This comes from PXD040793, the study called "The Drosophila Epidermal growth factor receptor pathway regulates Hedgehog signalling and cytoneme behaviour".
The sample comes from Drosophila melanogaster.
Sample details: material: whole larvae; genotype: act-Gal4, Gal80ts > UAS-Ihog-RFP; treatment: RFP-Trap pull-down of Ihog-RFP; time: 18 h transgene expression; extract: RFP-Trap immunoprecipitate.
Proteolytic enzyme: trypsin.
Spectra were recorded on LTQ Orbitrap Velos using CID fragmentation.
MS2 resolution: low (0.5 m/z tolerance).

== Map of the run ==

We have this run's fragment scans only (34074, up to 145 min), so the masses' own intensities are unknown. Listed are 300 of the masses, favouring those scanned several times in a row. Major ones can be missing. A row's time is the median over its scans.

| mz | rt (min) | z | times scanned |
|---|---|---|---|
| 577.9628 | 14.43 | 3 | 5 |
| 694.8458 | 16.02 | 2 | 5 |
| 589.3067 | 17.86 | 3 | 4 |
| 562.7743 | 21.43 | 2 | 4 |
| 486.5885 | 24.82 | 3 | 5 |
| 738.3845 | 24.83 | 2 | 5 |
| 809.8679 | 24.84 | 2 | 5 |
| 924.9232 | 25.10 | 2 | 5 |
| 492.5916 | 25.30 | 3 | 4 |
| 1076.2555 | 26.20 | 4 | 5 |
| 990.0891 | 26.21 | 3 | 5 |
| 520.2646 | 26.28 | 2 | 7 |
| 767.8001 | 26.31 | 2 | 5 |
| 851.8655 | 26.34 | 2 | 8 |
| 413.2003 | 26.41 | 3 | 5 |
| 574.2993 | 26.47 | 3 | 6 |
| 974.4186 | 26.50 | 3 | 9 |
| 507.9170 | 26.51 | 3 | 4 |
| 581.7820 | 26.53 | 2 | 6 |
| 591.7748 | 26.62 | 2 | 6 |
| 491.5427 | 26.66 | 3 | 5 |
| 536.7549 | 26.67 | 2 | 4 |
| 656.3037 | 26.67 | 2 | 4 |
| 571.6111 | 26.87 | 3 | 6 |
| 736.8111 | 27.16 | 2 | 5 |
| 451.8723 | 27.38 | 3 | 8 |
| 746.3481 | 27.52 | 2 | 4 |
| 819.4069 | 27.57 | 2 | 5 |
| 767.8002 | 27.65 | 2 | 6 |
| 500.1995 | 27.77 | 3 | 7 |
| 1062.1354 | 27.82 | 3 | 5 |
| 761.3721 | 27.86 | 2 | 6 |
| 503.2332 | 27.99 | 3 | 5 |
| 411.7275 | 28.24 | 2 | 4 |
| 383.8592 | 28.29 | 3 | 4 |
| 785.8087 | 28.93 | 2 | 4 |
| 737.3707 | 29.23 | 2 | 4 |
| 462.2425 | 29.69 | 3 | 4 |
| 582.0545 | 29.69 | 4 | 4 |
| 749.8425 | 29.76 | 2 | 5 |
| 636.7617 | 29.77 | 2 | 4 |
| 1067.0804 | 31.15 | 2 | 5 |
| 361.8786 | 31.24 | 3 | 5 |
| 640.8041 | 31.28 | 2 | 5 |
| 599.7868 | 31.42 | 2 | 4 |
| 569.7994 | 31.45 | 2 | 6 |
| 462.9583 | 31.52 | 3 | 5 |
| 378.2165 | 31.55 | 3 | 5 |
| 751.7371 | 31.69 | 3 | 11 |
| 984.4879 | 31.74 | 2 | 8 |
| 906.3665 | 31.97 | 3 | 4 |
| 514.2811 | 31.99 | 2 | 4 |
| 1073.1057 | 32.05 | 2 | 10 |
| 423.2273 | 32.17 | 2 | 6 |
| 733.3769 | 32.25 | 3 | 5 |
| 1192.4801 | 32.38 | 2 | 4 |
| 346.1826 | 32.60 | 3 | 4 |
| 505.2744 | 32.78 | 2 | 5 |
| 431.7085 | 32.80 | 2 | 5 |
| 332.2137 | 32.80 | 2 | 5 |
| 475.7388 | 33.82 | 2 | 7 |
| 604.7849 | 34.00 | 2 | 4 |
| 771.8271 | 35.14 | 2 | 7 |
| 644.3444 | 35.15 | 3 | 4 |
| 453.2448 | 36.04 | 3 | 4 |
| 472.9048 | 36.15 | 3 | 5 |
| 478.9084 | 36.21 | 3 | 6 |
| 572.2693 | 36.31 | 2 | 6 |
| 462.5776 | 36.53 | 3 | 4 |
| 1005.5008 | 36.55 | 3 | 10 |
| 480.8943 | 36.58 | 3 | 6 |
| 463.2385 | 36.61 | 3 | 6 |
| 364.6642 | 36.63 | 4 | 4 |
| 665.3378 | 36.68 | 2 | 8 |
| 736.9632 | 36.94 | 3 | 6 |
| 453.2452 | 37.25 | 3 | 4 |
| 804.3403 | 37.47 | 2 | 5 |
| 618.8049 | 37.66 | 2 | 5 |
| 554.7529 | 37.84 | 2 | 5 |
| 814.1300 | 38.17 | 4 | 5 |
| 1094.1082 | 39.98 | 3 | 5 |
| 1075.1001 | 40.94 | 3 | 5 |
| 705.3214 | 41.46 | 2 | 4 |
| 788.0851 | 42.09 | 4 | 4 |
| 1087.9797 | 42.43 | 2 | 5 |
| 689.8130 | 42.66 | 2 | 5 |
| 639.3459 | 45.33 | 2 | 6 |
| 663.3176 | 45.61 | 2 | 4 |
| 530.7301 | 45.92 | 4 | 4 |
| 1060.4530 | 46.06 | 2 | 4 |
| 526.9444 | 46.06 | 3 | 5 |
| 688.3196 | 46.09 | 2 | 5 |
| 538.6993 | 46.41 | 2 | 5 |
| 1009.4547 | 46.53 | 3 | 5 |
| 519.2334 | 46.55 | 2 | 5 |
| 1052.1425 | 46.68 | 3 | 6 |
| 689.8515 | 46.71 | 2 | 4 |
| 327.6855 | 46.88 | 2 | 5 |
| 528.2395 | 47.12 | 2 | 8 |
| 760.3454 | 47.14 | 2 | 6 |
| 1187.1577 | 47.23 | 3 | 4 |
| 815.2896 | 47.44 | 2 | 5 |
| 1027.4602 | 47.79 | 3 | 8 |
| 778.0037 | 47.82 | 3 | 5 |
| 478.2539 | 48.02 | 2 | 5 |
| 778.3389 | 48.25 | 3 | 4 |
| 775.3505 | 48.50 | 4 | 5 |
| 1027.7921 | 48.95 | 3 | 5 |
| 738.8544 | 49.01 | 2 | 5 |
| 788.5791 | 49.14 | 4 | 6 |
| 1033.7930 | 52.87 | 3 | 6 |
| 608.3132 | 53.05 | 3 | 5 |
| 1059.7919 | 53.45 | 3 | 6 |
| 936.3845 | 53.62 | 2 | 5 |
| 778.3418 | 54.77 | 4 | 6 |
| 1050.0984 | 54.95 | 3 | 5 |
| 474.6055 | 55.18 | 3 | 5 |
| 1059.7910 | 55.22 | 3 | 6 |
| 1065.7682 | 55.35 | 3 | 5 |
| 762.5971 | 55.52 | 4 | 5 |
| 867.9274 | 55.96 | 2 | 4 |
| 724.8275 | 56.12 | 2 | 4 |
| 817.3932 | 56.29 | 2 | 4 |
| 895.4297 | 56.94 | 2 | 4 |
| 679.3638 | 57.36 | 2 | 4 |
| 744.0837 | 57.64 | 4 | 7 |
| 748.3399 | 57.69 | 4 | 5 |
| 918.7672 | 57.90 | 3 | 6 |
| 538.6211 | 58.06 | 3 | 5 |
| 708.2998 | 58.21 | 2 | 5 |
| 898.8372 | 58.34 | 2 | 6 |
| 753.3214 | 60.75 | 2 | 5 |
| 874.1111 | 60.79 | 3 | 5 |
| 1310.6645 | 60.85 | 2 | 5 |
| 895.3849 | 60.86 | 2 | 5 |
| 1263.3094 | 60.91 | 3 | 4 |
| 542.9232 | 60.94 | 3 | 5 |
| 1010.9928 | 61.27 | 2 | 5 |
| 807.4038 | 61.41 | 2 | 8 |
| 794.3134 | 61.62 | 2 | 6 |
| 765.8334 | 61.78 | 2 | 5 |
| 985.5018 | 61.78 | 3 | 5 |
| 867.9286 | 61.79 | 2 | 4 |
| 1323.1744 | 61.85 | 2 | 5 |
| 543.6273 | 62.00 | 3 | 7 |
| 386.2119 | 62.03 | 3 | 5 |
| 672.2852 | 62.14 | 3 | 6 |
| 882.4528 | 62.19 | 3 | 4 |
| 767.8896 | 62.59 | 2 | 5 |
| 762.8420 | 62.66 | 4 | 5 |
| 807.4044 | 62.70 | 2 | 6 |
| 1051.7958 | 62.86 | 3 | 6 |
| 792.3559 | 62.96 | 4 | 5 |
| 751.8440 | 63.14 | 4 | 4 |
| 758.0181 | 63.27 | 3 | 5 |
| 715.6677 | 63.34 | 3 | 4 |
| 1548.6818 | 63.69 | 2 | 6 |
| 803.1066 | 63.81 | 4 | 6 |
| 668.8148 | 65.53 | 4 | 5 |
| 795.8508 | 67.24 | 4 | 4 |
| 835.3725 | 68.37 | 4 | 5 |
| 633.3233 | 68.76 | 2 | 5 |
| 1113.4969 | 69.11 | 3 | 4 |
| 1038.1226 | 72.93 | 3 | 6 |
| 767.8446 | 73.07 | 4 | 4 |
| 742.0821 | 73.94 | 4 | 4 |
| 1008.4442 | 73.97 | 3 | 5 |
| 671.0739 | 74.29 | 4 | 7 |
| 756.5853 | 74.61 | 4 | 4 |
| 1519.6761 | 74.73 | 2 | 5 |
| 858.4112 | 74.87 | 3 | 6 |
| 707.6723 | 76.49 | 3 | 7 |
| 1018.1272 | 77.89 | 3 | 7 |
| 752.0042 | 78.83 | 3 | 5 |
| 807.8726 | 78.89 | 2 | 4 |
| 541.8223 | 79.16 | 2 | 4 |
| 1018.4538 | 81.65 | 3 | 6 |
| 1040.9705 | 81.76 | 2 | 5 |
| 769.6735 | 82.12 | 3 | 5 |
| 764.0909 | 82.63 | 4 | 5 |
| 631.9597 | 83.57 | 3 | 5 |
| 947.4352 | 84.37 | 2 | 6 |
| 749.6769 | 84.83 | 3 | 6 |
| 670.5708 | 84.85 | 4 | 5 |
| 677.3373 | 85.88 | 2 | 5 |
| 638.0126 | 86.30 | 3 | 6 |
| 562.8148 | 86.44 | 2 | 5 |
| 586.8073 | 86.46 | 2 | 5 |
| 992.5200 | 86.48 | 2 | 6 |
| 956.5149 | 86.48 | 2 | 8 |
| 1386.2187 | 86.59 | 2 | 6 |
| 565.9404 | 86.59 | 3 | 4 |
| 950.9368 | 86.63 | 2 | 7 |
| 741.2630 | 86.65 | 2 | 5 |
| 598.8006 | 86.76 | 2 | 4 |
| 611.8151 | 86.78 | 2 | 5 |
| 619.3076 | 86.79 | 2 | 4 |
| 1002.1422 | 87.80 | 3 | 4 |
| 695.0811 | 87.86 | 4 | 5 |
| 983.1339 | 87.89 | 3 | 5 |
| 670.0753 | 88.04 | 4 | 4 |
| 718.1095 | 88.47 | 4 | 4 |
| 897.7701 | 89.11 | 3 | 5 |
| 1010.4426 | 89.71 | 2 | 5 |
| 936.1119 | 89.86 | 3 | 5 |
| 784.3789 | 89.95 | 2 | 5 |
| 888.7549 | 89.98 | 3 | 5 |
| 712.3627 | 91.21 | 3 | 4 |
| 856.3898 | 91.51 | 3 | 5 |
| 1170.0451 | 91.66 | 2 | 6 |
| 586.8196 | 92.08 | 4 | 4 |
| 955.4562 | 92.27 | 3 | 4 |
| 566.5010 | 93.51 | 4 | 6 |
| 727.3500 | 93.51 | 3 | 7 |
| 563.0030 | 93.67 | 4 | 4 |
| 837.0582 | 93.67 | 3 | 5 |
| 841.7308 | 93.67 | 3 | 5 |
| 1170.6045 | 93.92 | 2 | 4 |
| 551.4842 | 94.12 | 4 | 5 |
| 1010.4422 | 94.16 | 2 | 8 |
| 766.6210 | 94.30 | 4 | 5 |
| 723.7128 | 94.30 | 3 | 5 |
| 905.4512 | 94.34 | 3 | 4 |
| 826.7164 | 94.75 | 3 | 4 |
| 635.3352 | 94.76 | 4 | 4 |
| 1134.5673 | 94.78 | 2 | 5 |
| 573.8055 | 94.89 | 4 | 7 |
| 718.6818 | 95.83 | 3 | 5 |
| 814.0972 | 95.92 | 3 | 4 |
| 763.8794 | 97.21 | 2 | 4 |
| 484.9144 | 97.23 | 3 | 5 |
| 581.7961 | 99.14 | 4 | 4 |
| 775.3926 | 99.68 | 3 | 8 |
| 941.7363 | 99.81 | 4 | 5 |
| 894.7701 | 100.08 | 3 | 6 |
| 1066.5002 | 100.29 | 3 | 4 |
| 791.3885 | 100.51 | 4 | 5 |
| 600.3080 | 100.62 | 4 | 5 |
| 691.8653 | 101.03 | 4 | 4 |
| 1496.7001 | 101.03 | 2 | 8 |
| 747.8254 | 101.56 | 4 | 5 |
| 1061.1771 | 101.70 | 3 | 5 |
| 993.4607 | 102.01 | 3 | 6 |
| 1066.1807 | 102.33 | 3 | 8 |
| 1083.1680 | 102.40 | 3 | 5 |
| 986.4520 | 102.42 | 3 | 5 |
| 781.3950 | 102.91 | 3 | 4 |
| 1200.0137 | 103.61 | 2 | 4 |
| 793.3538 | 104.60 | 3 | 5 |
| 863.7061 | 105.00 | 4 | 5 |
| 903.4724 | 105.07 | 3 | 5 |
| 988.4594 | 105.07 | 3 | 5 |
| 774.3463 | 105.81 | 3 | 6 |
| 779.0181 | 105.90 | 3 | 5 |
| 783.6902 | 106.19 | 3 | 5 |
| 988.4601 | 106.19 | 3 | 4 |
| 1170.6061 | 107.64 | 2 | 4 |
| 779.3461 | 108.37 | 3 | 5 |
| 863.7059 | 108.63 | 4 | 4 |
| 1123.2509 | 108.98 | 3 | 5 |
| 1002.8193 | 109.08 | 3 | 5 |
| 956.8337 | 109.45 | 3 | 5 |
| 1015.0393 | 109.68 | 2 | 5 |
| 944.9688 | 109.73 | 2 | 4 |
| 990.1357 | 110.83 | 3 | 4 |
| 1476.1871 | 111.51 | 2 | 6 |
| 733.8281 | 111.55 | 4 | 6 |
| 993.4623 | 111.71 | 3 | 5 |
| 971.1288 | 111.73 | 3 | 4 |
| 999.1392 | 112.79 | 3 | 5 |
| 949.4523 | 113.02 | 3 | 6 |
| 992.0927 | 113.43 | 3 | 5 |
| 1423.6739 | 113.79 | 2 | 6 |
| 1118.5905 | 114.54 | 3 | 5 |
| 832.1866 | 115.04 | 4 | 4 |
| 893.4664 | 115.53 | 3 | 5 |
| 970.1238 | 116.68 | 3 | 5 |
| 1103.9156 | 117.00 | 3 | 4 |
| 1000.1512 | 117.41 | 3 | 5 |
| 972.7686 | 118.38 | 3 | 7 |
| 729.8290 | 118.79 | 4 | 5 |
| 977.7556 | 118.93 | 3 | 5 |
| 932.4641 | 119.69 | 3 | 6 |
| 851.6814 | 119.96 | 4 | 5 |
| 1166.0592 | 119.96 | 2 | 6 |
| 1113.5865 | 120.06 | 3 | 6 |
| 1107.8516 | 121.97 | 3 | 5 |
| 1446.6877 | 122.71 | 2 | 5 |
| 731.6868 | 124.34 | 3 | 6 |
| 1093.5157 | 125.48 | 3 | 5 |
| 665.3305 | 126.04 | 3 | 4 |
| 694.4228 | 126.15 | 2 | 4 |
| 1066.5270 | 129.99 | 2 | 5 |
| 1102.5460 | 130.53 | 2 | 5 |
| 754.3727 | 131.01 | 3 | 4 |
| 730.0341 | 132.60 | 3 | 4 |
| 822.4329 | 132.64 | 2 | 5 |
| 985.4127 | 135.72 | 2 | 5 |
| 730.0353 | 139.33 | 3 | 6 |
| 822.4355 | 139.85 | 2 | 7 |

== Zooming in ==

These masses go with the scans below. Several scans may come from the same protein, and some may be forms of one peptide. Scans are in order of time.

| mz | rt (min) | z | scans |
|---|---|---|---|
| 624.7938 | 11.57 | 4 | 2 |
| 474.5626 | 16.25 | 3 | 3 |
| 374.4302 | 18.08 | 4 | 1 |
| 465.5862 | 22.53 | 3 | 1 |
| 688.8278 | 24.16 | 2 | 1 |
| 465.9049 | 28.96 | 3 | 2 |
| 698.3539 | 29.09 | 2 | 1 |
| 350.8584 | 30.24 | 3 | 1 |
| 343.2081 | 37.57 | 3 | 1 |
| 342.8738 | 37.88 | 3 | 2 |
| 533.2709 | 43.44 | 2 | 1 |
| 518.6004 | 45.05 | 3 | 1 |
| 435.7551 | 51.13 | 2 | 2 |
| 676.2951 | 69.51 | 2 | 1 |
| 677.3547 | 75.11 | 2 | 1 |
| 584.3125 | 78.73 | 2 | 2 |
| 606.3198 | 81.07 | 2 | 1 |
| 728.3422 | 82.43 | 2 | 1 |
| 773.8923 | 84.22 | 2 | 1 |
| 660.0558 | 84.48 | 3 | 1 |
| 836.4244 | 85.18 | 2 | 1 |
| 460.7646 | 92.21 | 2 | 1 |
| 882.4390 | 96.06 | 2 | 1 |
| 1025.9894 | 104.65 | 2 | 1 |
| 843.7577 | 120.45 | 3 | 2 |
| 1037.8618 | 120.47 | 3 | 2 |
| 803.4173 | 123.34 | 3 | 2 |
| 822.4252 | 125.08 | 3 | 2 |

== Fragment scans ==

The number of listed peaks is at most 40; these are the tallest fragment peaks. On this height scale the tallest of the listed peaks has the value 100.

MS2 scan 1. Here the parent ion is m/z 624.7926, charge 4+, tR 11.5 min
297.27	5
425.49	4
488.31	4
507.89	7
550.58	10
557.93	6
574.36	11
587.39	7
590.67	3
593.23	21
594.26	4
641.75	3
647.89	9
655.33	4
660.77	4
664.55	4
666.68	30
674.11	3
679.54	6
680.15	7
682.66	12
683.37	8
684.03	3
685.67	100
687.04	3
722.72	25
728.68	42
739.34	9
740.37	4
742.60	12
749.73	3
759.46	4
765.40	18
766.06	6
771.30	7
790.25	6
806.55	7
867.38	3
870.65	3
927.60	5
ID: QGQEGGYQQRPSGQQQGGHQQGR
P(correct): 98%
Alternatives: -
Protein: Protein argonaute-2 (AGO2, Q9VUQ5)
Identified fragments: 488.31 y4 | 550.58 y15(3+) | 593.23 y16(3+) | 666.68 y18(3+) | 682.66 y13(2+) or y6 | 685.67 y19(3+) | 728.68 y20(3+) | 739.34 y7 | 740.37 y7 M+1 | 742.60 b14-H2O(2+) | 765.40 y21-H2O(3+) or y21-NH3(3+) | 867.38 y8

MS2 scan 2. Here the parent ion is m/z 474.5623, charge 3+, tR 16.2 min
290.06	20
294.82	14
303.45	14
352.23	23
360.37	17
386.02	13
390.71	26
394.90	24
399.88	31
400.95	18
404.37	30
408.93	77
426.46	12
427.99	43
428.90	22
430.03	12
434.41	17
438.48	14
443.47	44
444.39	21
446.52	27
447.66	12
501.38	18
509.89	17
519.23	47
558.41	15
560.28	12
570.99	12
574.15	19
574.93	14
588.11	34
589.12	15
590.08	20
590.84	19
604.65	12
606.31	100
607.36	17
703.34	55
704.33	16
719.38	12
ID: C[Carbamidomethyl]KPTSELSDTQR
P(correct): 99%
Alternatives: -
Protein: Proteasome subunit alpha type-1 (Prosalpha6, P12881)
Identified fragments: 352.23 b6(2+) | 360.37 y6(2+) | 399.88 b7-H2O(2+) | 404.37 y3 | 408.93 b7(2+) | 443.47 b8-H2O(2+) | 509.89 b9(2+) or y9-H2O(2+) | 519.23 y4 | 560.28 b10(2+) | 574.15 b5 | 606.31 y5 | 607.36 y5 M+1 | 703.34 b6 | 704.33 b6 M+1 | 719.38 y6

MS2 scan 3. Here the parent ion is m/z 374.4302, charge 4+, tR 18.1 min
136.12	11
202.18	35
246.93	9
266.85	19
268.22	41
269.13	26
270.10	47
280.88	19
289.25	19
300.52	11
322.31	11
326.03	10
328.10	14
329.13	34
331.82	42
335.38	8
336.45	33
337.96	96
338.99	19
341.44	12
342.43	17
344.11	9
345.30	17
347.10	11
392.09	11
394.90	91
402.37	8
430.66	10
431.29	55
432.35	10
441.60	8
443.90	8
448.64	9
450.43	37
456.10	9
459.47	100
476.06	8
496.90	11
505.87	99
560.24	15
ID: ERYEELRDDNR
P(correct): 95%
Alternatives: -
Protein: Large ribosomal subunit protein uL16 (RpL10, O61231)
Identified fragments: 136.12 Imm-Y | 289.25 y2 | 337.96 y5(2+) | 345.30 b5-H2O(2+) | 394.90 y6(2+) | 456.10 y10(3+) | 459.47 y7(2+) | 560.24 b4-H2O

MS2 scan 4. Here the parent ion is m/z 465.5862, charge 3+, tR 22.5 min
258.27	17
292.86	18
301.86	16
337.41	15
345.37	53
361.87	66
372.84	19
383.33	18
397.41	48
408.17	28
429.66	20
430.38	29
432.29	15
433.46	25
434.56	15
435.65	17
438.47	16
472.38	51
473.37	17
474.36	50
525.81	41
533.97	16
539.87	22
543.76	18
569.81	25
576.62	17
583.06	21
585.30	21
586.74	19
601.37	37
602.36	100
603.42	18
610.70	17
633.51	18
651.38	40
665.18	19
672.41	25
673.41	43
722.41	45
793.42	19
ID: AGKPPAEAAQEGLR
P(correct): 99%
Alternatives: -
Protein: Putative N(4)-(beta-N-acetylglucosaminyl)-L-asparaginase CG1827 (CG1827, Q8MR45)
Identified fragments: 301.86 y5(2+) | 337.41 y6(2+) | 345.37 y3 | 361.87 b8(2+) | 372.84 y7(2+) | 397.41 b9(2+) | 474.36 y4 | 525.81 b11(2+) | 569.81 y11(2+) | 585.30 y5-NH3 | 602.36 y5 | 603.42 y5 M+1 | 651.38 b7 | 673.41 y6 | 722.41 b8 | 793.42 b9

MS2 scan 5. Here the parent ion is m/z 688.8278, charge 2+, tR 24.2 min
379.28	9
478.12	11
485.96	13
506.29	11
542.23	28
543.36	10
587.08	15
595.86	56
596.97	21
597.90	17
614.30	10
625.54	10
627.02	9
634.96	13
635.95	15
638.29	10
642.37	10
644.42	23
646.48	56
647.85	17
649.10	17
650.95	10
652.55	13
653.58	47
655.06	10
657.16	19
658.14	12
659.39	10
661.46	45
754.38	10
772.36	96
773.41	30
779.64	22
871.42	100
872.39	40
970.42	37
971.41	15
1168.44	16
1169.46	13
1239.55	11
ID: ADGYVVTEHTER
P(correct): 99%
Alternatives: -
Protein: Probable glutamine--tRNA ligase (GlnRS, Q9Y105)
Identified fragments: 379.28 a4 | 478.12 a5 | 485.96 y8(2+) | 506.29 b5 | 542.23 y4 | 543.36 y4 M+1 | 595.86 y10(2+) | 653.58 y11(2+) | 754.38 y6-H2O | 772.36 y6 | 773.41 y6 M+1 | 871.42 y7 | 872.39 y7 M+1 | 970.42 y8 | 971.41 y8 M+1

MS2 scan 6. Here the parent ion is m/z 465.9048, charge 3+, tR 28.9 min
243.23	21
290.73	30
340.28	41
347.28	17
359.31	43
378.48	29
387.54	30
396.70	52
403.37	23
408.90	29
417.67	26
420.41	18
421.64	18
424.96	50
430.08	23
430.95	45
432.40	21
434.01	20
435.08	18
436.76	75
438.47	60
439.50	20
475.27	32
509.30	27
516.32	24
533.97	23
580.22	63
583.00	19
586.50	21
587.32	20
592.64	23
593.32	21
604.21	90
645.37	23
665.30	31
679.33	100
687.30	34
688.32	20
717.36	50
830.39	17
ID: HTGNVAVLEQDGR
P(correct): 99%
Alternatives: -
Protein: GH17661p (Targ2, Q961L8)
Identified fragments: 290.73 b6(2+) | 340.28 b7(2+) | 347.28 y3 | 359.31 y6(2+) | 396.70 b8(2+) | 408.90 y7(2+) | 475.27 y4 | 509.30 b5 | 516.32 b10-H2O(2+) | 580.22 b6 | 583.00 b11(2+) | 604.21 y5 | 679.33 b7 | 717.36 y6

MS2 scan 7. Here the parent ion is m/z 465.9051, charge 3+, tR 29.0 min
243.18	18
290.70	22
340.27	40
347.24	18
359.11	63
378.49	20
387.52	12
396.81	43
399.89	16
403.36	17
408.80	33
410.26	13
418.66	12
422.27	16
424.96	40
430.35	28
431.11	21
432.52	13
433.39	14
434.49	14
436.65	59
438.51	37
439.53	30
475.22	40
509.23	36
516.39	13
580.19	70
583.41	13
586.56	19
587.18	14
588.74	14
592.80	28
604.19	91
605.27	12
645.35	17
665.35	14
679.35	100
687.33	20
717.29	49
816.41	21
Same precursor as scan 6 and at about the same time. The peaks in common include that scan's b7(2+), b8(2+), y3, y4, y5, y6, y6(2+) and y7(2+).
ID: HTGNVAVLEQDGR
P(correct): 99%
Alternatives: -
Protein: GH17661p (Targ2, Q961L8)
Identified fragments: 290.70 b6(2+) | 340.27 b7(2+) | 347.24 y3 | 359.11 y6(2+) | 396.81 b8(2+) | 399.89 y7-H2O(2+) | 408.80 y7(2+) | 410.26 b4 | 475.22 y4 | 509.23 b5 | 516.39 b10-H2O(2+) | 580.19 b6 | 604.19 y5 | 605.27 y5 M+1 | 679.35 b7 | 717.29 y6 | 816.41 y7

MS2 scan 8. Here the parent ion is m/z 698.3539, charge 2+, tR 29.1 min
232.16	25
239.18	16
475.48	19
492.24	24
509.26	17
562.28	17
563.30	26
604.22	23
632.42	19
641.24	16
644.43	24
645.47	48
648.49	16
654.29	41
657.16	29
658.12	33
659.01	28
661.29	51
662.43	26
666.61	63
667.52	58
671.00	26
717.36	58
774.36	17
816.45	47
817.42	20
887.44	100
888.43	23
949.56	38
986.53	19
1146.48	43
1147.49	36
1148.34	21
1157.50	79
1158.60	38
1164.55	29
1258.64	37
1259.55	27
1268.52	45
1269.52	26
The same neutral mass as scan 7, at another charge and at about the same time. The peaks in common include that scan's b5, y5, y6 and y7.
ID: HTGNVAVLEQDGR
P(correct): 99%
Alternatives: -
Protein: GH17661p (Targ2, Q961L8)
Identified fragments: 232.16 y2 | 239.18 b2 | 492.24 b5-NH3 | 509.26 b5 | 562.28 b6-H2O | 563.30 b6-NH3 | 604.22 y5 | 661.29 b7-H2O | 662.43 b7-H2O M+1 | 717.36 y6 | 774.36 b8-H2O | 816.45 y7 | 817.42 y7 M+1 | 887.44 y8 | 888.43 y8 M+1 | 986.53 y9 | 1146.48 b11-H2O | 1147.49 b11-H2O M+1 | 1157.50 y11 | 1158.60 y11 M+1 | 1164.55 b11 | 1258.64 y12 | 1259.55 y12 M+1

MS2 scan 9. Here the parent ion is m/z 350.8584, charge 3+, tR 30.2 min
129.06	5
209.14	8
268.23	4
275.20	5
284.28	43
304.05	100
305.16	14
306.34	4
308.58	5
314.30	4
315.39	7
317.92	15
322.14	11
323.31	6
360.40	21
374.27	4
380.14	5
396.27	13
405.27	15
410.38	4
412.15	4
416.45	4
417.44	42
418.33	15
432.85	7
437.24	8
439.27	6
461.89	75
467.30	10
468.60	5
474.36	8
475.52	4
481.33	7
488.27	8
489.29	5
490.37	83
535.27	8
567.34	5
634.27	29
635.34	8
ID: AGYKDVIER
P(correct): 99%
Alternatives: -
Protein: LP08340p (A9UNH0)
Identified fragments: 129.06 b2 | 268.23 b5(2+) | 304.05 y2 | 317.92 b6(2+) | 374.27 b7(2+) | 380.14 y6(2+) | 417.44 y3 | 418.33 y3 M+1 | 461.89 y7(2+) | 490.37 y8(2+) | 535.27 b5 | 634.27 b6 | 635.34 b6 M+1

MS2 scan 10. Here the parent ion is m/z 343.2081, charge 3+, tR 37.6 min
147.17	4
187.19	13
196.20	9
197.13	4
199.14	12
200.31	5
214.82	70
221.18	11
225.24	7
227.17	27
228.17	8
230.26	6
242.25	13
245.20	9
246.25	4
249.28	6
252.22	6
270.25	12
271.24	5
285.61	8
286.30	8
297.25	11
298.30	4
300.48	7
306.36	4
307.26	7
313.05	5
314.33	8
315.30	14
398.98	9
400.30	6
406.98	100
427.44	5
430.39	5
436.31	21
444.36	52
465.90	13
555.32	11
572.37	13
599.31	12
ID: no confident match

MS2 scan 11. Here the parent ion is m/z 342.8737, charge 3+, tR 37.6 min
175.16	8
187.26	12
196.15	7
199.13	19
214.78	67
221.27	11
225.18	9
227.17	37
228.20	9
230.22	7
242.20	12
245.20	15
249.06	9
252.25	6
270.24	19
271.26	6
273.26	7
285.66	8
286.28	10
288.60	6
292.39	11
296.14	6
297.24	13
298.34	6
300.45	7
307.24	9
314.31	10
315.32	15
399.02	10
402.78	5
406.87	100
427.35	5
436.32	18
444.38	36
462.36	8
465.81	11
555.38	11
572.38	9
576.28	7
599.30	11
ID: TLLVGDPRR
P(correct): 80%
Alternatives: other (20%)
Protein: Small ribosomal subunit protein uS9 (RpS16, Q9W237), if the peptide is right
Identified fragments: 175.16 y1 | 187.26 a2 | 406.87 y7(2+) | 427.35 b4 | 599.30 b6

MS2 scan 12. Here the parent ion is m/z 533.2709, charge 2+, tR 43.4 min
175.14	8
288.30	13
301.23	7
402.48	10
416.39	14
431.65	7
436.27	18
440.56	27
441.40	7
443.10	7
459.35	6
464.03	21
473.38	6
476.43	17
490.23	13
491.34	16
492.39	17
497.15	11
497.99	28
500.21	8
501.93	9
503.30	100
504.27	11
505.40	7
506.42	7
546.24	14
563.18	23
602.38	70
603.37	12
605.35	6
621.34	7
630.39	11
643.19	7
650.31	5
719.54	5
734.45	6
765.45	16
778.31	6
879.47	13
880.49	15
ID: GENYVSQIR
P(correct): 99%
Alternatives: -
Protein: Putative mitogen-activated protein kinase 14C (p38c, P83100)
Identified fragments: 175.14 y1 | 288.30 y2 | 301.23 b3 | 416.39 y3 | 440.56 y7(2+) | 503.30 y4 | 504.27 y4 M+1 | 546.24 b5-NH3 | 563.18 b5 | 602.38 y5 | 603.37 y5 M+1 | 650.31 b6 | 765.45 y6 | 778.31 b7 | 879.47 y7

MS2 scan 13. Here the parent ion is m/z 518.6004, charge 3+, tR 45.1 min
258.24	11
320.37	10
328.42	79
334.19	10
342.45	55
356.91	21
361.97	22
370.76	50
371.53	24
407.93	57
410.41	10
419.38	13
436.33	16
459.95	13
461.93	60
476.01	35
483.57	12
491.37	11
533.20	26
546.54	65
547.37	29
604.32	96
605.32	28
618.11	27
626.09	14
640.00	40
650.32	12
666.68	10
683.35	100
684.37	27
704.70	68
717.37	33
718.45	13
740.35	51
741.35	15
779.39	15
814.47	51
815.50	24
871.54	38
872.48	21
ID: YRPEHGPIAAWEK
P(correct): 99%
Alternatives: -
Protein: Large ribosomal subunit protein uL16 (RpL10, O61231)
Identified fragments: 342.45 b5(2+) | 370.76 b6(2+) | 407.93 y7(2+) | 410.41 b7-H2O(2+) | 419.38 b7(2+) | 436.33 y8(2+) | 476.01 b8(2+) | 533.20 y4 | 604.32 y5 | 605.32 y5 M+1 | 618.11 y11(2+) | 640.00 b11(2+) | 683.35 b5 | 684.37 b5 M+1 | 704.70 b12(2+) | 717.37 y6 | 718.45 y6 M+1 | 740.35 b6 | 741.35 b6 M+1 | 814.47 y7 | 815.50 y7 M+1 | 871.54 y8 | 872.48 y8 M+1

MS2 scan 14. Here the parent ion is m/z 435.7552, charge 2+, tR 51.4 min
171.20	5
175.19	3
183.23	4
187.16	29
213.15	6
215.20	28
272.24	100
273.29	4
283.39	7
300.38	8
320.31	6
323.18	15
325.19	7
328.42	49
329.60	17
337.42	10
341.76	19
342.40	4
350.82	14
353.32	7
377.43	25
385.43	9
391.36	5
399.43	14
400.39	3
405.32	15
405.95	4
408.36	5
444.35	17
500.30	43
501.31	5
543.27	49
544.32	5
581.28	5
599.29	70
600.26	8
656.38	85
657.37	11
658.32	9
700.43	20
ID: TLLVGDPR
P(correct): 99%
Alternatives: -
Protein: Small ribosomal subunit protein uS9 (RpS16, Q9W237)
Identified fragments: 175.19 y1 | 187.16 a2 | 215.20 b2 | 272.24 y2 | 300.38 a3 | 328.42 b3 | 385.43 y7(2+) | 444.35 y4 | 543.27 y5 | 544.32 y5 M+1 | 581.28 b6-H2O | 599.29 b6 | 600.26 b6 M+1 | 656.38 y6 | 657.37 y6 M+1

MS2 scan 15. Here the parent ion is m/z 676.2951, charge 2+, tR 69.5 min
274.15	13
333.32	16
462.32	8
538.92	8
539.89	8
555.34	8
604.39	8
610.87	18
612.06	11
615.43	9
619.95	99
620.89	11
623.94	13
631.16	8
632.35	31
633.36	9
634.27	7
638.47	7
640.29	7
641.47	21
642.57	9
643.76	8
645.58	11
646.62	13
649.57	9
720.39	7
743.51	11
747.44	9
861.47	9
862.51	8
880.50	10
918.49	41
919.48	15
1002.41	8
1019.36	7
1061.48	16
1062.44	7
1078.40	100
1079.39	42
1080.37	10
ID: IC[Carbamidomethyl]C[Carbamidomethyl]GNDGLEWK
P(correct): 99%
Alternatives: -
Protein: GH17661p (Targ2, Q961L8)
Identified fragments: 274.15 b2 | 333.32 y2 | 462.32 y3 | 610.87 y10-H2O(2+) | 615.43 y5-NH3 | 619.95 y10(2+) | 632.35 y5 | 633.36 y5 M+1 | 720.39 b6 | 747.44 y6 | 861.47 y7 | 918.49 y8 | 919.48 y8 M+1 | 1002.41 b9-NH3 | 1019.36 b9 | 1061.48 y9-NH3 | 1062.44 y9-NH3 M+1 | 1078.40 y9 | 1079.39 y9 M+1

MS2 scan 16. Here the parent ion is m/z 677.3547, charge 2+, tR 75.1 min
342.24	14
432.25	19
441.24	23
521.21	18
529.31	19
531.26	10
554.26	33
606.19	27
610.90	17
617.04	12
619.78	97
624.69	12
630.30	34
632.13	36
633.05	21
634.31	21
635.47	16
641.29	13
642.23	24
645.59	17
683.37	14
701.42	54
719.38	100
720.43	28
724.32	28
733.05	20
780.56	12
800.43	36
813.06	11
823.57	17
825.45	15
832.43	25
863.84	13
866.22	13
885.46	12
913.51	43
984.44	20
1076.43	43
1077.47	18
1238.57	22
ID: DPEVLVATEQRP
P(correct): 99%
Alternatives: -
Protein: Proteasome subunit alpha type-1 (Prosalpha6, P12881)
Identified fragments: 342.24 b3 or y6-H2O(2+) | 441.24 b4 | 529.31 y4 | 554.26 b5 | 619.78 y11(2+) or b11(2+) | 630.30 y5 | 683.37 y6-H2O | 701.42 y6 | 724.32 b7 | 800.43 y7 | 825.45 b8 | 913.51 y8 | 1238.57 y11 or b11

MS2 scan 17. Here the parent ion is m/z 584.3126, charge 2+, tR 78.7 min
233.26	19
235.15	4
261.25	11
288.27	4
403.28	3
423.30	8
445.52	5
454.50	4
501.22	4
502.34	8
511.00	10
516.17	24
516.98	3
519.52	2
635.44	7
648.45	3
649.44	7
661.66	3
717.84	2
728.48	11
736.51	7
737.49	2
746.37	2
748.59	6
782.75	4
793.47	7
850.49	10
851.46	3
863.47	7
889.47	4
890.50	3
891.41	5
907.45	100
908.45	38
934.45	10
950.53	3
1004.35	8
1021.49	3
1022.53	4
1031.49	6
ID: FLGGGSFGQVAK
P(correct): 99%
Alternatives: -
Protein: Putative mitogen-activated protein kinase 14C (p38c, P83100)
Identified fragments: 233.26 a2 | 261.25 b2 | 501.22 b6-H2O | 502.34 y5 | 511.00 y11(2+) | 648.45 b7-H2O | 649.44 y6 | 736.51 y7 | 737.49 y7 M+1 | 793.47 y8 | 850.49 y9 | 851.46 b9 | 889.47 y10-H2O | 907.45 y10 | 908.45 y10 M+1 | 950.53 b10 | 1021.49 b11

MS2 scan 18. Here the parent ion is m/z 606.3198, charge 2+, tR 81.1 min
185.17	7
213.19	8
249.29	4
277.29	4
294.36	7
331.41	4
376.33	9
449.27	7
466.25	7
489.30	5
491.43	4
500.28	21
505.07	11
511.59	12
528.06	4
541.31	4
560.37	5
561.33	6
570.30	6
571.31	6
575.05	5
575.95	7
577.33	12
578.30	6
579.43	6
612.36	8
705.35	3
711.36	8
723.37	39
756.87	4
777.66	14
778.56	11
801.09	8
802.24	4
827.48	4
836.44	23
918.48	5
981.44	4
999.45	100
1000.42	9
ID: VIYIEQGDFK
P(correct): 99%
Alternatives: -
Protein: Probable glutamine--tRNA ligase (GlnRS, Q9Y105)
Identified fragments: 185.17 a2 | 213.19 b2 | 376.33 b3 | 449.27 y4-NH3 | 466.25 y4 | 489.30 b4 | 500.28 y8(2+) | 577.33 y5-NH3 | 578.30 y5-NH3 M+1 | 705.35 y6-H2O | 723.37 y6 | 836.44 y7 | 918.48 b8 | 981.44 y8-H2O | 999.45 y8 | 1000.42 y8 M+1

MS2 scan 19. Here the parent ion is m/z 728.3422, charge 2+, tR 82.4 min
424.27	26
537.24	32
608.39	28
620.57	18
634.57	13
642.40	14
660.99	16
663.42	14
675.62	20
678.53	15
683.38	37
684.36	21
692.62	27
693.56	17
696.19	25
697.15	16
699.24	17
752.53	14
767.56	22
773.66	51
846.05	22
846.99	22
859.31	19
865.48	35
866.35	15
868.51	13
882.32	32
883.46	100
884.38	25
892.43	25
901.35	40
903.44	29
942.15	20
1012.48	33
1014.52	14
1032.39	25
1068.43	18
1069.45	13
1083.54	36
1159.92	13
ID: EGGEAEFQALYNK
P(correct): 99%
Alternatives: -
Protein: Aminopeptidase (Dmel\CG31198, Q8IN25)
Identified fragments: 424.27 y3 | 537.24 y4 | 608.39 y5 | 883.46 y7 | 884.38 y7 M+1 | 901.35 b9-H2O | 1012.48 y8 | 1014.52 b10-H2O | 1032.39 b10 | 1083.54 y9

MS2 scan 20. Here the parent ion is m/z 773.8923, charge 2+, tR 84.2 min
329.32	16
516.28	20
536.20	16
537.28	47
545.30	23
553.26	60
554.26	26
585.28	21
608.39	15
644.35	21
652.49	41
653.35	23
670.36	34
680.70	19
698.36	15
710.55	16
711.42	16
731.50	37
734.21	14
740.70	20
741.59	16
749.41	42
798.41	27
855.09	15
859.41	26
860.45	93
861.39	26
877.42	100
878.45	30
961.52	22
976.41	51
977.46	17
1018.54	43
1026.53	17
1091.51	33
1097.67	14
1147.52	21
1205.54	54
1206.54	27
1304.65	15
ID: ELVNDVQPDGFVSK
P(correct): 99%
Alternatives: -
Protein: Larval cuticle protein 3 (Lcp3, P07188)
Identified fragments: 537.28 y5 | 553.26 b5-H2O | 670.36 b6 | 749.41 y7 | 798.41 b7 | 859.41 y8-H2O | 860.45 y8-NH3 | 861.39 y8-NH3 M+1 | 877.42 y8 | 878.45 y8 M+1 | 976.41 y9 | 977.46 y9 M+1 | 1091.51 y10 | 1205.54 y11 | 1206.54 y11 M+1 | 1304.65 y12

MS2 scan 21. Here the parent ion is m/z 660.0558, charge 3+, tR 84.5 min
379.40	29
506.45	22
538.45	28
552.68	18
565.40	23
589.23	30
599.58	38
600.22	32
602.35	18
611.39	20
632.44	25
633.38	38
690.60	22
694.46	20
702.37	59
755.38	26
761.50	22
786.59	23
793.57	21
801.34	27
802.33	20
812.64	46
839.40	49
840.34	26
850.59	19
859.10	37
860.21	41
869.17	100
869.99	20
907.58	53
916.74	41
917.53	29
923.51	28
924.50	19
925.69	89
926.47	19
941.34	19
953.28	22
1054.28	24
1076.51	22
ID: KLLNLQAGEHLKPEFLK
P(correct): 99%
Alternatives: -
Protein: Glutathione S-transferase D1 (GstD1, P20432)
Identified fragments: 506.45 y8(2+) | 552.68 b10(2+) | 565.40 b5-NH3 | 599.58 y10(2+) | 633.38 y5 | 755.38 y13(2+) | 761.50 y6 | 786.59 b14(2+) | 812.64 y14(2+) | 860.21 b15(2+) | 869.17 y15(2+) | 907.58 b16-H2O(2+) | 916.74 b16(2+) | 925.69 y16(2+)

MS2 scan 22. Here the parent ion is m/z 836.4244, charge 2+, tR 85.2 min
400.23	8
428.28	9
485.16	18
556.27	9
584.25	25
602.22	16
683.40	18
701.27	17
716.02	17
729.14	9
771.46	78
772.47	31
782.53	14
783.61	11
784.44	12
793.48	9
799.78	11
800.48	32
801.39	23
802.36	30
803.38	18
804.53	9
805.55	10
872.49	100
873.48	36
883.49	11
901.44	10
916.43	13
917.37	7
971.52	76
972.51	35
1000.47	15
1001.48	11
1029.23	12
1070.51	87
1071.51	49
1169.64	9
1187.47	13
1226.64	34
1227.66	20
ID: EC[Carbamidomethyl]GVGVVVTPEQIER
P(correct): 90%
Alternatives: -
Protein: Probable glutamine--tRNA ligase (GlnRS, Q9Y105)
Identified fragments: 400.23 y3-NH3 | 428.28 b4-H2O | 485.16 b5-H2O | 584.25 b6-H2O | 602.22 b6 | 683.40 b7-H2O | 701.27 b7 | 771.46 y6 | 772.47 y6 M+1 | 800.48 b8 | 872.49 y7 | 873.48 y7 M+1 | 883.49 b9-H2O | 901.44 b9 | 971.52 y8 | 972.51 y8 M+1 | 1070.51 y9 | 1071.51 y9 M+1 | 1169.64 y10 | 1226.64 y11 | 1227.66 y11 M+1

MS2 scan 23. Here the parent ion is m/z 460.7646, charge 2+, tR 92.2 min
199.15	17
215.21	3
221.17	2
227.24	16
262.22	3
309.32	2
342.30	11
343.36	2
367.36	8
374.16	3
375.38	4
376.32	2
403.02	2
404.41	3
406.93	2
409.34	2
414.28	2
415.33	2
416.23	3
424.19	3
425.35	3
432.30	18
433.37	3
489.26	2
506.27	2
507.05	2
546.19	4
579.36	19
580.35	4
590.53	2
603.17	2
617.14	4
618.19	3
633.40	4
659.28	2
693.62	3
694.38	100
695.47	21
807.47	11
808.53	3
ID: ILDFGLSR
P(correct): 99%
Alternatives: -
Protein: Putative mitogen-activated protein kinase 14C (p38c, P83100)
Identified fragments: 199.15 a2 | 227.24 b2 | 262.22 y2 | 342.30 b3 | 375.38 y3 | 404.41 y7(2+) | 414.28 y4-H2O | 415.33 y4-NH3 | 432.30 y4 | 433.37 y4 M+1 | 489.26 b4 | 546.19 b5 | 579.36 y5 | 580.35 y5 M+1 | 694.38 y6 | 695.47 y6 M+1 | 807.47 y7 | 808.53 y7 M+1

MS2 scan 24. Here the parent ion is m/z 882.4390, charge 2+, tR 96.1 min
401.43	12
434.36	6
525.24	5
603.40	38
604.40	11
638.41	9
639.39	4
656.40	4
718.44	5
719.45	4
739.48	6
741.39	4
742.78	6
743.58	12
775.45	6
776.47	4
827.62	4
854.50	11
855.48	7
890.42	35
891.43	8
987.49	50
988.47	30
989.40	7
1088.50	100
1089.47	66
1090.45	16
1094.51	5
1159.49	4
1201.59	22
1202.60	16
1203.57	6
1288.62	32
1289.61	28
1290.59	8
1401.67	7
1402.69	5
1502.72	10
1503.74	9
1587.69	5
ID: no confident match

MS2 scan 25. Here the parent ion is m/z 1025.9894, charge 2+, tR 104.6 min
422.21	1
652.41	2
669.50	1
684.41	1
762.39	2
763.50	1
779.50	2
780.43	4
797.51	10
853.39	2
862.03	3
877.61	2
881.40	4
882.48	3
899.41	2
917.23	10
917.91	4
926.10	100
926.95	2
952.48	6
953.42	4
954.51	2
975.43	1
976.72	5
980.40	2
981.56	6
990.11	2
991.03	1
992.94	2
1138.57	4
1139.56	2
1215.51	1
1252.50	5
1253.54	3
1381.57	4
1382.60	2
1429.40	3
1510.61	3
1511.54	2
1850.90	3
ID: VTPGWEENWAGC[Carbamidomethyl]LEFKK
P(correct): 99%
Alternatives: -
Protein: Glutathione S-transferase D1 (GstD1, P20432)
Identified fragments: 422.21 y3 | 877.61 y14(2+) | 881.40 y7 | 882.48 y7 M+1 | 917.23 y15-H2O(2+) or y15-NH3(2+) | 926.10 y15(2+) | 952.48 y8 | 953.42 y8 M+1 | 1138.57 y9 | 1139.56 y9 M+1 | 1252.50 y10 | 1253.54 y10 M+1 | 1381.57 y11 | 1382.60 y11 M+1 | 1510.61 y12 | 1511.54 y12 M+1 | 1850.90 y15

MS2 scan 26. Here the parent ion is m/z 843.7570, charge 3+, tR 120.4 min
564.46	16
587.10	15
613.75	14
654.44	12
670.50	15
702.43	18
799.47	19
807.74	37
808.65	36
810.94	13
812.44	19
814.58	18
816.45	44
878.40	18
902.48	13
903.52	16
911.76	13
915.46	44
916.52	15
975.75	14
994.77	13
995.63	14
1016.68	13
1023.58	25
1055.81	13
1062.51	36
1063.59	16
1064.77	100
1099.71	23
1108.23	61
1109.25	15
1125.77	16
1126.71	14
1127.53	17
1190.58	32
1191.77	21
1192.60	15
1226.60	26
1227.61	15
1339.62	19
ID: QANVQLTENEVIQFVNDNASPAK
P(correct): 99%
Alternatives: -
Protein: Luciferin 4-monooxygenase (Dmel\CG6178, Q9VCC6)
Identified fragments: 564.46 b10(2+) | 613.75 b11(2+) | 654.44 b6 | 670.50 b12(2+) | 702.43 y7 | 807.74 b14(2+) | 814.58 y15-H2O(2+) | 816.45 y8 | 915.46 y9 | 916.52 y9 M+1 | 1062.51 y10 | 1063.59 y10 M+1 | 1064.77 b19(2+) | 1108.23 b20(2+) | 1127.53 b10 | 1190.58 y11 | 1191.77 y11 M+1 | 1226.60 b11 | 1227.61 b11 M+1 | 1339.62 b12

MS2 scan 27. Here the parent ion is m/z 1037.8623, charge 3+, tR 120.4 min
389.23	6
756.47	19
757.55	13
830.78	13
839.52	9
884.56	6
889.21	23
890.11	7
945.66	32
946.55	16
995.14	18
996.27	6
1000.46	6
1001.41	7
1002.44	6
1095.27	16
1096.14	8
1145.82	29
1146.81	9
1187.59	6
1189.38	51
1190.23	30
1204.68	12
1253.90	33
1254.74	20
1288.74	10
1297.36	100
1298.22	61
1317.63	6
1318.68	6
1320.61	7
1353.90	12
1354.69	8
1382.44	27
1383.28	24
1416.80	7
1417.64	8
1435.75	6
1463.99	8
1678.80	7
ID: QGYGLSESTLSVLVQNDEFC[Carbamidomethyl]KPGSVGVLK
P(correct): 99%
Alternatives: -
Protein: Luciferin 4-monooxygenase (Dmel\CG6178, Q9VCC6)
Identified fragments: 389.23 b4-NH3 | 756.47 y8 | 884.56 y9 | 889.21 y16(2+) | 945.66 y17(2+) | 995.14 y18(2+) | 1095.27 y20(2+) | 1145.82 y21(2+) | 1189.38 y22(2+) | 1204.68 b12-H2O | 1253.90 y23(2+) | 1297.36 y24(2+) | 1317.63 b13-H2O | 1318.68 b13-NH3 | 1320.61 y12 | 1353.90 y25(2+) | 1382.44 y26(2+) | 1416.80 b14-H2O | 1435.75 y13 | 1463.99 y27(2+)

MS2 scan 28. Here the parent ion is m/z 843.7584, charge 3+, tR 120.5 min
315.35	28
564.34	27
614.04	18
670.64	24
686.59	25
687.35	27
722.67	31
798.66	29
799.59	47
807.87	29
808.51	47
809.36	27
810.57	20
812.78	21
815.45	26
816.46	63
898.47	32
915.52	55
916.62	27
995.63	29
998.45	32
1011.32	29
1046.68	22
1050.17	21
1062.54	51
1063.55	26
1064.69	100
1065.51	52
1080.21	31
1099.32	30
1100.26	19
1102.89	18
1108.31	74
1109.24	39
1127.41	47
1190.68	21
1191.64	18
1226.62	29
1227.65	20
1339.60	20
Same precursor as scan 26 and at about the same time. The peaks in common include scan 26's b12(2+), b14(2+), b19(2+), b20(2+), y8, y9, y10 and y11.
ID: QANVQLTENEVIQFVNDNASPAK
P(correct): 90%
Alternatives: -
Protein: Luciferin 4-monooxygenase (Dmel\CG6178, Q9VCC6)
Identified fragments: 315.35 y3 | 564.34 b10(2+) | 614.04 b11(2+) | 670.64 b12(2+) | 807.87 b14(2+) | 816.46 y8 | 915.52 y9 | 916.62 y9 M+1 | 998.45 b9 | 1050.17 y19-H2O(2+) | 1062.54 y10 | 1063.55 y10 M+1 | 1064.69 b19(2+) | 1099.32 b20-H2O(2+) | 1108.31 b20(2+) | 1127.41 b10 | 1190.68 y11 | 1191.64 y11 M+1 | 1226.62 b11 | 1227.65 b11 M+1 | 1339.60 b12

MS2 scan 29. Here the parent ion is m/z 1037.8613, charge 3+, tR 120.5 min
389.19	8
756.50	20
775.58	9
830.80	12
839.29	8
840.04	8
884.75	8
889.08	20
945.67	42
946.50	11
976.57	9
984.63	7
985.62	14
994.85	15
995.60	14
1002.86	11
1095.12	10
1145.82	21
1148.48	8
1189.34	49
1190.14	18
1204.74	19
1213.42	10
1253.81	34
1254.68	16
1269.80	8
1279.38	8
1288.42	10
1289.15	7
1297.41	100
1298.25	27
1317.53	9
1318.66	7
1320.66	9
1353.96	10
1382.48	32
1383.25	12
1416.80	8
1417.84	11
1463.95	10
The same precursor as scan 27 and at about the same time. Shared peaks include scan 27's y20(2+), y21(2+), y22(2+), y23(2+), y24(2+), y25(2+), y26(2+) and y27(2+).
ID: QGYGLSESTLSVLVQNDEFC[Carbamidomethyl]KPGSVGVLK
P(correct): 99%
Alternatives: -
Protein: Luciferin 4-monooxygenase (Dmel\CG6178, Q9VCC6)
Identified fragments: 389.19 b4-NH3 | 756.50 y8 | 775.58 y14(2+) | 839.29 y15(2+) or b16(2+) | 884.75 y9 | 889.08 y16(2+) | 945.67 y17(2+) | 976.57 y27(3+) | 994.85 y18(2+) | 1095.12 y20(2+) | 1145.82 y21(2+) | 1189.34 y22(2+) | 1253.81 y23(2+) | 1297.41 y24(2+) | 1317.53 b13-H2O | 1320.66 y12 | 1353.96 y25(2+) | 1382.48 y26(2+) | 1416.80 b14-H2O | 1463.95 y27(2+)

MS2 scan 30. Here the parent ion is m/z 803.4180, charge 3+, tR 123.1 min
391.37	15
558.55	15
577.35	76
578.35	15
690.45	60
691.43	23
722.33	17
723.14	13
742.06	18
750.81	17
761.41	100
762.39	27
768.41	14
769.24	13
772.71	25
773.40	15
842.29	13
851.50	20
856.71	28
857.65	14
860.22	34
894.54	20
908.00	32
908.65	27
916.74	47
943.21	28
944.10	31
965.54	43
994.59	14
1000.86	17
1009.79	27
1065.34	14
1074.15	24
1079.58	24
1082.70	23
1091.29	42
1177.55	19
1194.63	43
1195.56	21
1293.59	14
ID: INPQHTIPTLVDNGFALWESR
P(correct): 99%
Alternatives: -
Protein: Glutathione S-transferase D1 (GstD1, P20432) (or a close relative)
Identified fragments: 391.37 y3 | 558.55 b10(2+) | 577.35 y4 | 578.35 y4 M+1 | 690.45 y5 | 742.06 b14-H2O(2+) | 750.81 b14(2+) | 761.41 y6 | 762.39 y6 M+1 | 860.22 b16(2+) | 908.65 y7 | 916.74 b17(2+) | 965.54 y8 | 1009.79 b18(2+) | 1065.34 b19-H2O(2+) | 1074.15 b19(2+) | 1079.58 y9 | 1091.29 y19(2+) | 1177.55 y10-NH3 | 1194.63 y10 | 1195.56 y10 M+1 | 1293.59 y11

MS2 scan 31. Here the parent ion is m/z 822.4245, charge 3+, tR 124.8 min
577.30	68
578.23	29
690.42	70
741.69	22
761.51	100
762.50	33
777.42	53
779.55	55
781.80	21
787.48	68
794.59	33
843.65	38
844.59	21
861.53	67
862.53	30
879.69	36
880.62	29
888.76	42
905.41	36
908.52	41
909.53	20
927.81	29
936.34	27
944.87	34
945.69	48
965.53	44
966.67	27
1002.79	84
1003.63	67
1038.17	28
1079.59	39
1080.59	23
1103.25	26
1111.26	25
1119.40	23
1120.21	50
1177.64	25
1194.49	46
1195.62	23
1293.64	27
ID: INPQH[Carbamidomethyl]TIPTLVDNGFALWESR
P(correct): 35%
Alternatives: LNPQH[Carbamidomethyl]TIPTLVDNGFAIWESR (35%); other (30%)
I/L variants: identical fragment masses.
Protein: Glutathione S-transferase D1 (GstD1, P20432) (or a close relative), if the peptide is right
Identified fragments (top candidate): 577.30 y4 | 578.23 y4 M+1 | 690.42 y5 | 761.51 y6 | 762.50 y6 M+1 | 779.55 b14(2+) | 861.53 b7 | 862.53 b7 M+1 | 879.69 b16-H2O(2+) | 888.76 b16(2+) | 908.52 y7 | 909.53 y7 M+1 | 944.87 b17(2+) | 965.53 y8 | 966.67 y8 M+1 | 1038.17 b18(2+) | 1079.59 y9 | 1080.59 y9 M+1 | 1194.49 y10 | 1195.62 y10 M+1 | 1293.64 y11

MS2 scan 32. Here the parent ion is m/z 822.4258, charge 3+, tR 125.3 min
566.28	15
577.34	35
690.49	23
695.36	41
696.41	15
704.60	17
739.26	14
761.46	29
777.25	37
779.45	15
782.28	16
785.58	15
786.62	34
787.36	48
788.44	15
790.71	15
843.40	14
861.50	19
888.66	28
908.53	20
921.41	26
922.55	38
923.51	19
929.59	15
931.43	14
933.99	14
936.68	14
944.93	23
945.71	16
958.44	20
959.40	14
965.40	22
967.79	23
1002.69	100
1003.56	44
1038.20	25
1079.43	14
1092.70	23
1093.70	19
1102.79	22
ID: INPQH[Carbamidomethyl]TIPTLVDNGFALWESR
P(correct): 25%
Alternatives: other (75%)
Protein: Glutathione S-transferase D1 (GstD1, P20432) (or a close relative), if the peptide is right
Identified fragments: 577.34 y4 | 690.49 y5 | 761.46 y6 | 779.45 b14(2+) | 861.50 b7 | 888.66 b16(2+) | 908.53 y7 | 965.40 y8 | 1038.20 b18(2+) | 1102.79 b19(2+)

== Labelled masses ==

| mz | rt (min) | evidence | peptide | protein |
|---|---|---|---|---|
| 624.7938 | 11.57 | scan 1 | QGQEGGYQQRPSGQQQGGHQQGR | AGO2 |
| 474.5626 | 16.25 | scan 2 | C[Carbamidomethyl]KPTSELSDTQR | Prosalpha6 |
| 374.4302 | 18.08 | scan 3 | ERYEELRDDNR | RpL10 |
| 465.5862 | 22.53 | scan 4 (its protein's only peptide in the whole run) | AGKPPAEAAQEGLR | CG1827 (rests on one peptide) |
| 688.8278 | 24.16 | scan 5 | ADGYVVTEHTER | GlnRS |
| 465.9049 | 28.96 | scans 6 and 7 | HTGNVAVLEQDGR | Targ2 |
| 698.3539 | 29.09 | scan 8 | HTGNVAVLEQDGR | Targ2 |
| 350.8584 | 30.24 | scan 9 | AGYKDVIER | LP08340p (A9UNH0) |
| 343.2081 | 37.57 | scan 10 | unassigned | - |
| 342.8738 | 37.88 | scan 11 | TLLVGDPRR (uncertain) | RpS16, if the peptide is right |
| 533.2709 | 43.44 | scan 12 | GENYVSQIR | p38c |
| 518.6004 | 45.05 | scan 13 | YRPEHGPIAAWEK | RpL10 |
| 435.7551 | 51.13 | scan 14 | TLLVGDPR | RpS16 |
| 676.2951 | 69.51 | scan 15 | IC[Carbamidomethyl]C[Carbamidomethyl]GNDGLEWK | Targ2 |
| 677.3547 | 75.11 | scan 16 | DPEVLVATEQRP | Prosalpha6 |
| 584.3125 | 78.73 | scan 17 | FLGGGSFGQVAK | p38c |
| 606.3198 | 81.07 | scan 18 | VIYIEQGDFK | GlnRS |
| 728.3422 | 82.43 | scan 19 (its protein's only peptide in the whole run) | EGGEAEFQALYNK | Aminopeptidase (Q8IN25) (rests on one peptide) |
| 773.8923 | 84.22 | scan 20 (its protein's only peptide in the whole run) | ELVNDVQPDGFVSK | Lcp3 (rests on one peptide) |
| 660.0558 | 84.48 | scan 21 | KLLNLQAGEHLKPEFLK | GstD1 |
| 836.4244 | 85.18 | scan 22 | EC[Carbamidomethyl]GVGVVVTPEQIER | GlnRS |
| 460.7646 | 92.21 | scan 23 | ILDFGLSR | p38c |
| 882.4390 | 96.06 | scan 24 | unassigned | - |
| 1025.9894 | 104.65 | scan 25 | VTPGWEENWAGC[Carbamidomethyl]LEFKK | GstD1 |
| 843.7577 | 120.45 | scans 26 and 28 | QANVQLTENEVIQFVNDNASPAK | Luciferin 4-monooxygenase (Q9VCC6) |
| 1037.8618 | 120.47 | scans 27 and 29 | QGYGLSESTLSVLVQNDEFC[Carbamidomethyl]KPGSVGVLK | Luciferin 4-monooxygenase (Q9VCC6) |
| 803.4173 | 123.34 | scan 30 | INPQHTIPTLVDNGFALWESR | GstD1 (or a close relative) |
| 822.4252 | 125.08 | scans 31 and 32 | INPQH[Carbamidomethyl]TIPTLVDNGFALWESR (only a guess) | GstD1 (or a close relative), if the peptide is right |

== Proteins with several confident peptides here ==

- Scans 2 and 16: 2 peptides of Proteasome subunit alpha type-1 (Prosalpha6, P12881). These scans cover residues 50-61 and 268-279 of its 279 residues.
- Scans 3 and 13: 2 peptides of Large ribosomal subunit protein uL16 (RpL10, O61231). These scans cover residues 179-189 and 199-211 of its 218 residues.
- Scans 5, 18 and 22: 3 peptides of Probable glutamine--tRNA ligase (GlnRS, Q9Y105). These scans cover residues 112-126, 243-254 and 614-623 of its 778 residues.
- Scans 6, 7, 8 and 15: 2 peptides of GH17661p (Targ2, Q961L8). These scans cover residues 113-123 and 211-223 of its 343 residues.
- Scans 12, 17 and 23: 3 peptides of Putative mitogen-activated protein kinase 14C (p38c, P83100). These scans cover residues 25-36, 163-170 and 222-230 of its 356 residues.
- Scans 21, 25 and 30: 3 peptides of Glutathione S-transferase D1 (GstD1, P20432). These scans cover residues 30-67 and 190-206 of its 209 residues. 1 of the peptides could also come from a close relative. Scans 31 and 32 may belong here too.
- Scans 26, 27, 28 and 29: 2 peptides of Luciferin 4-monooxygenase (Dmel\CG6178, Q9VCC6). These scans cover residues 337-365 and 486-508 of its 544 residues.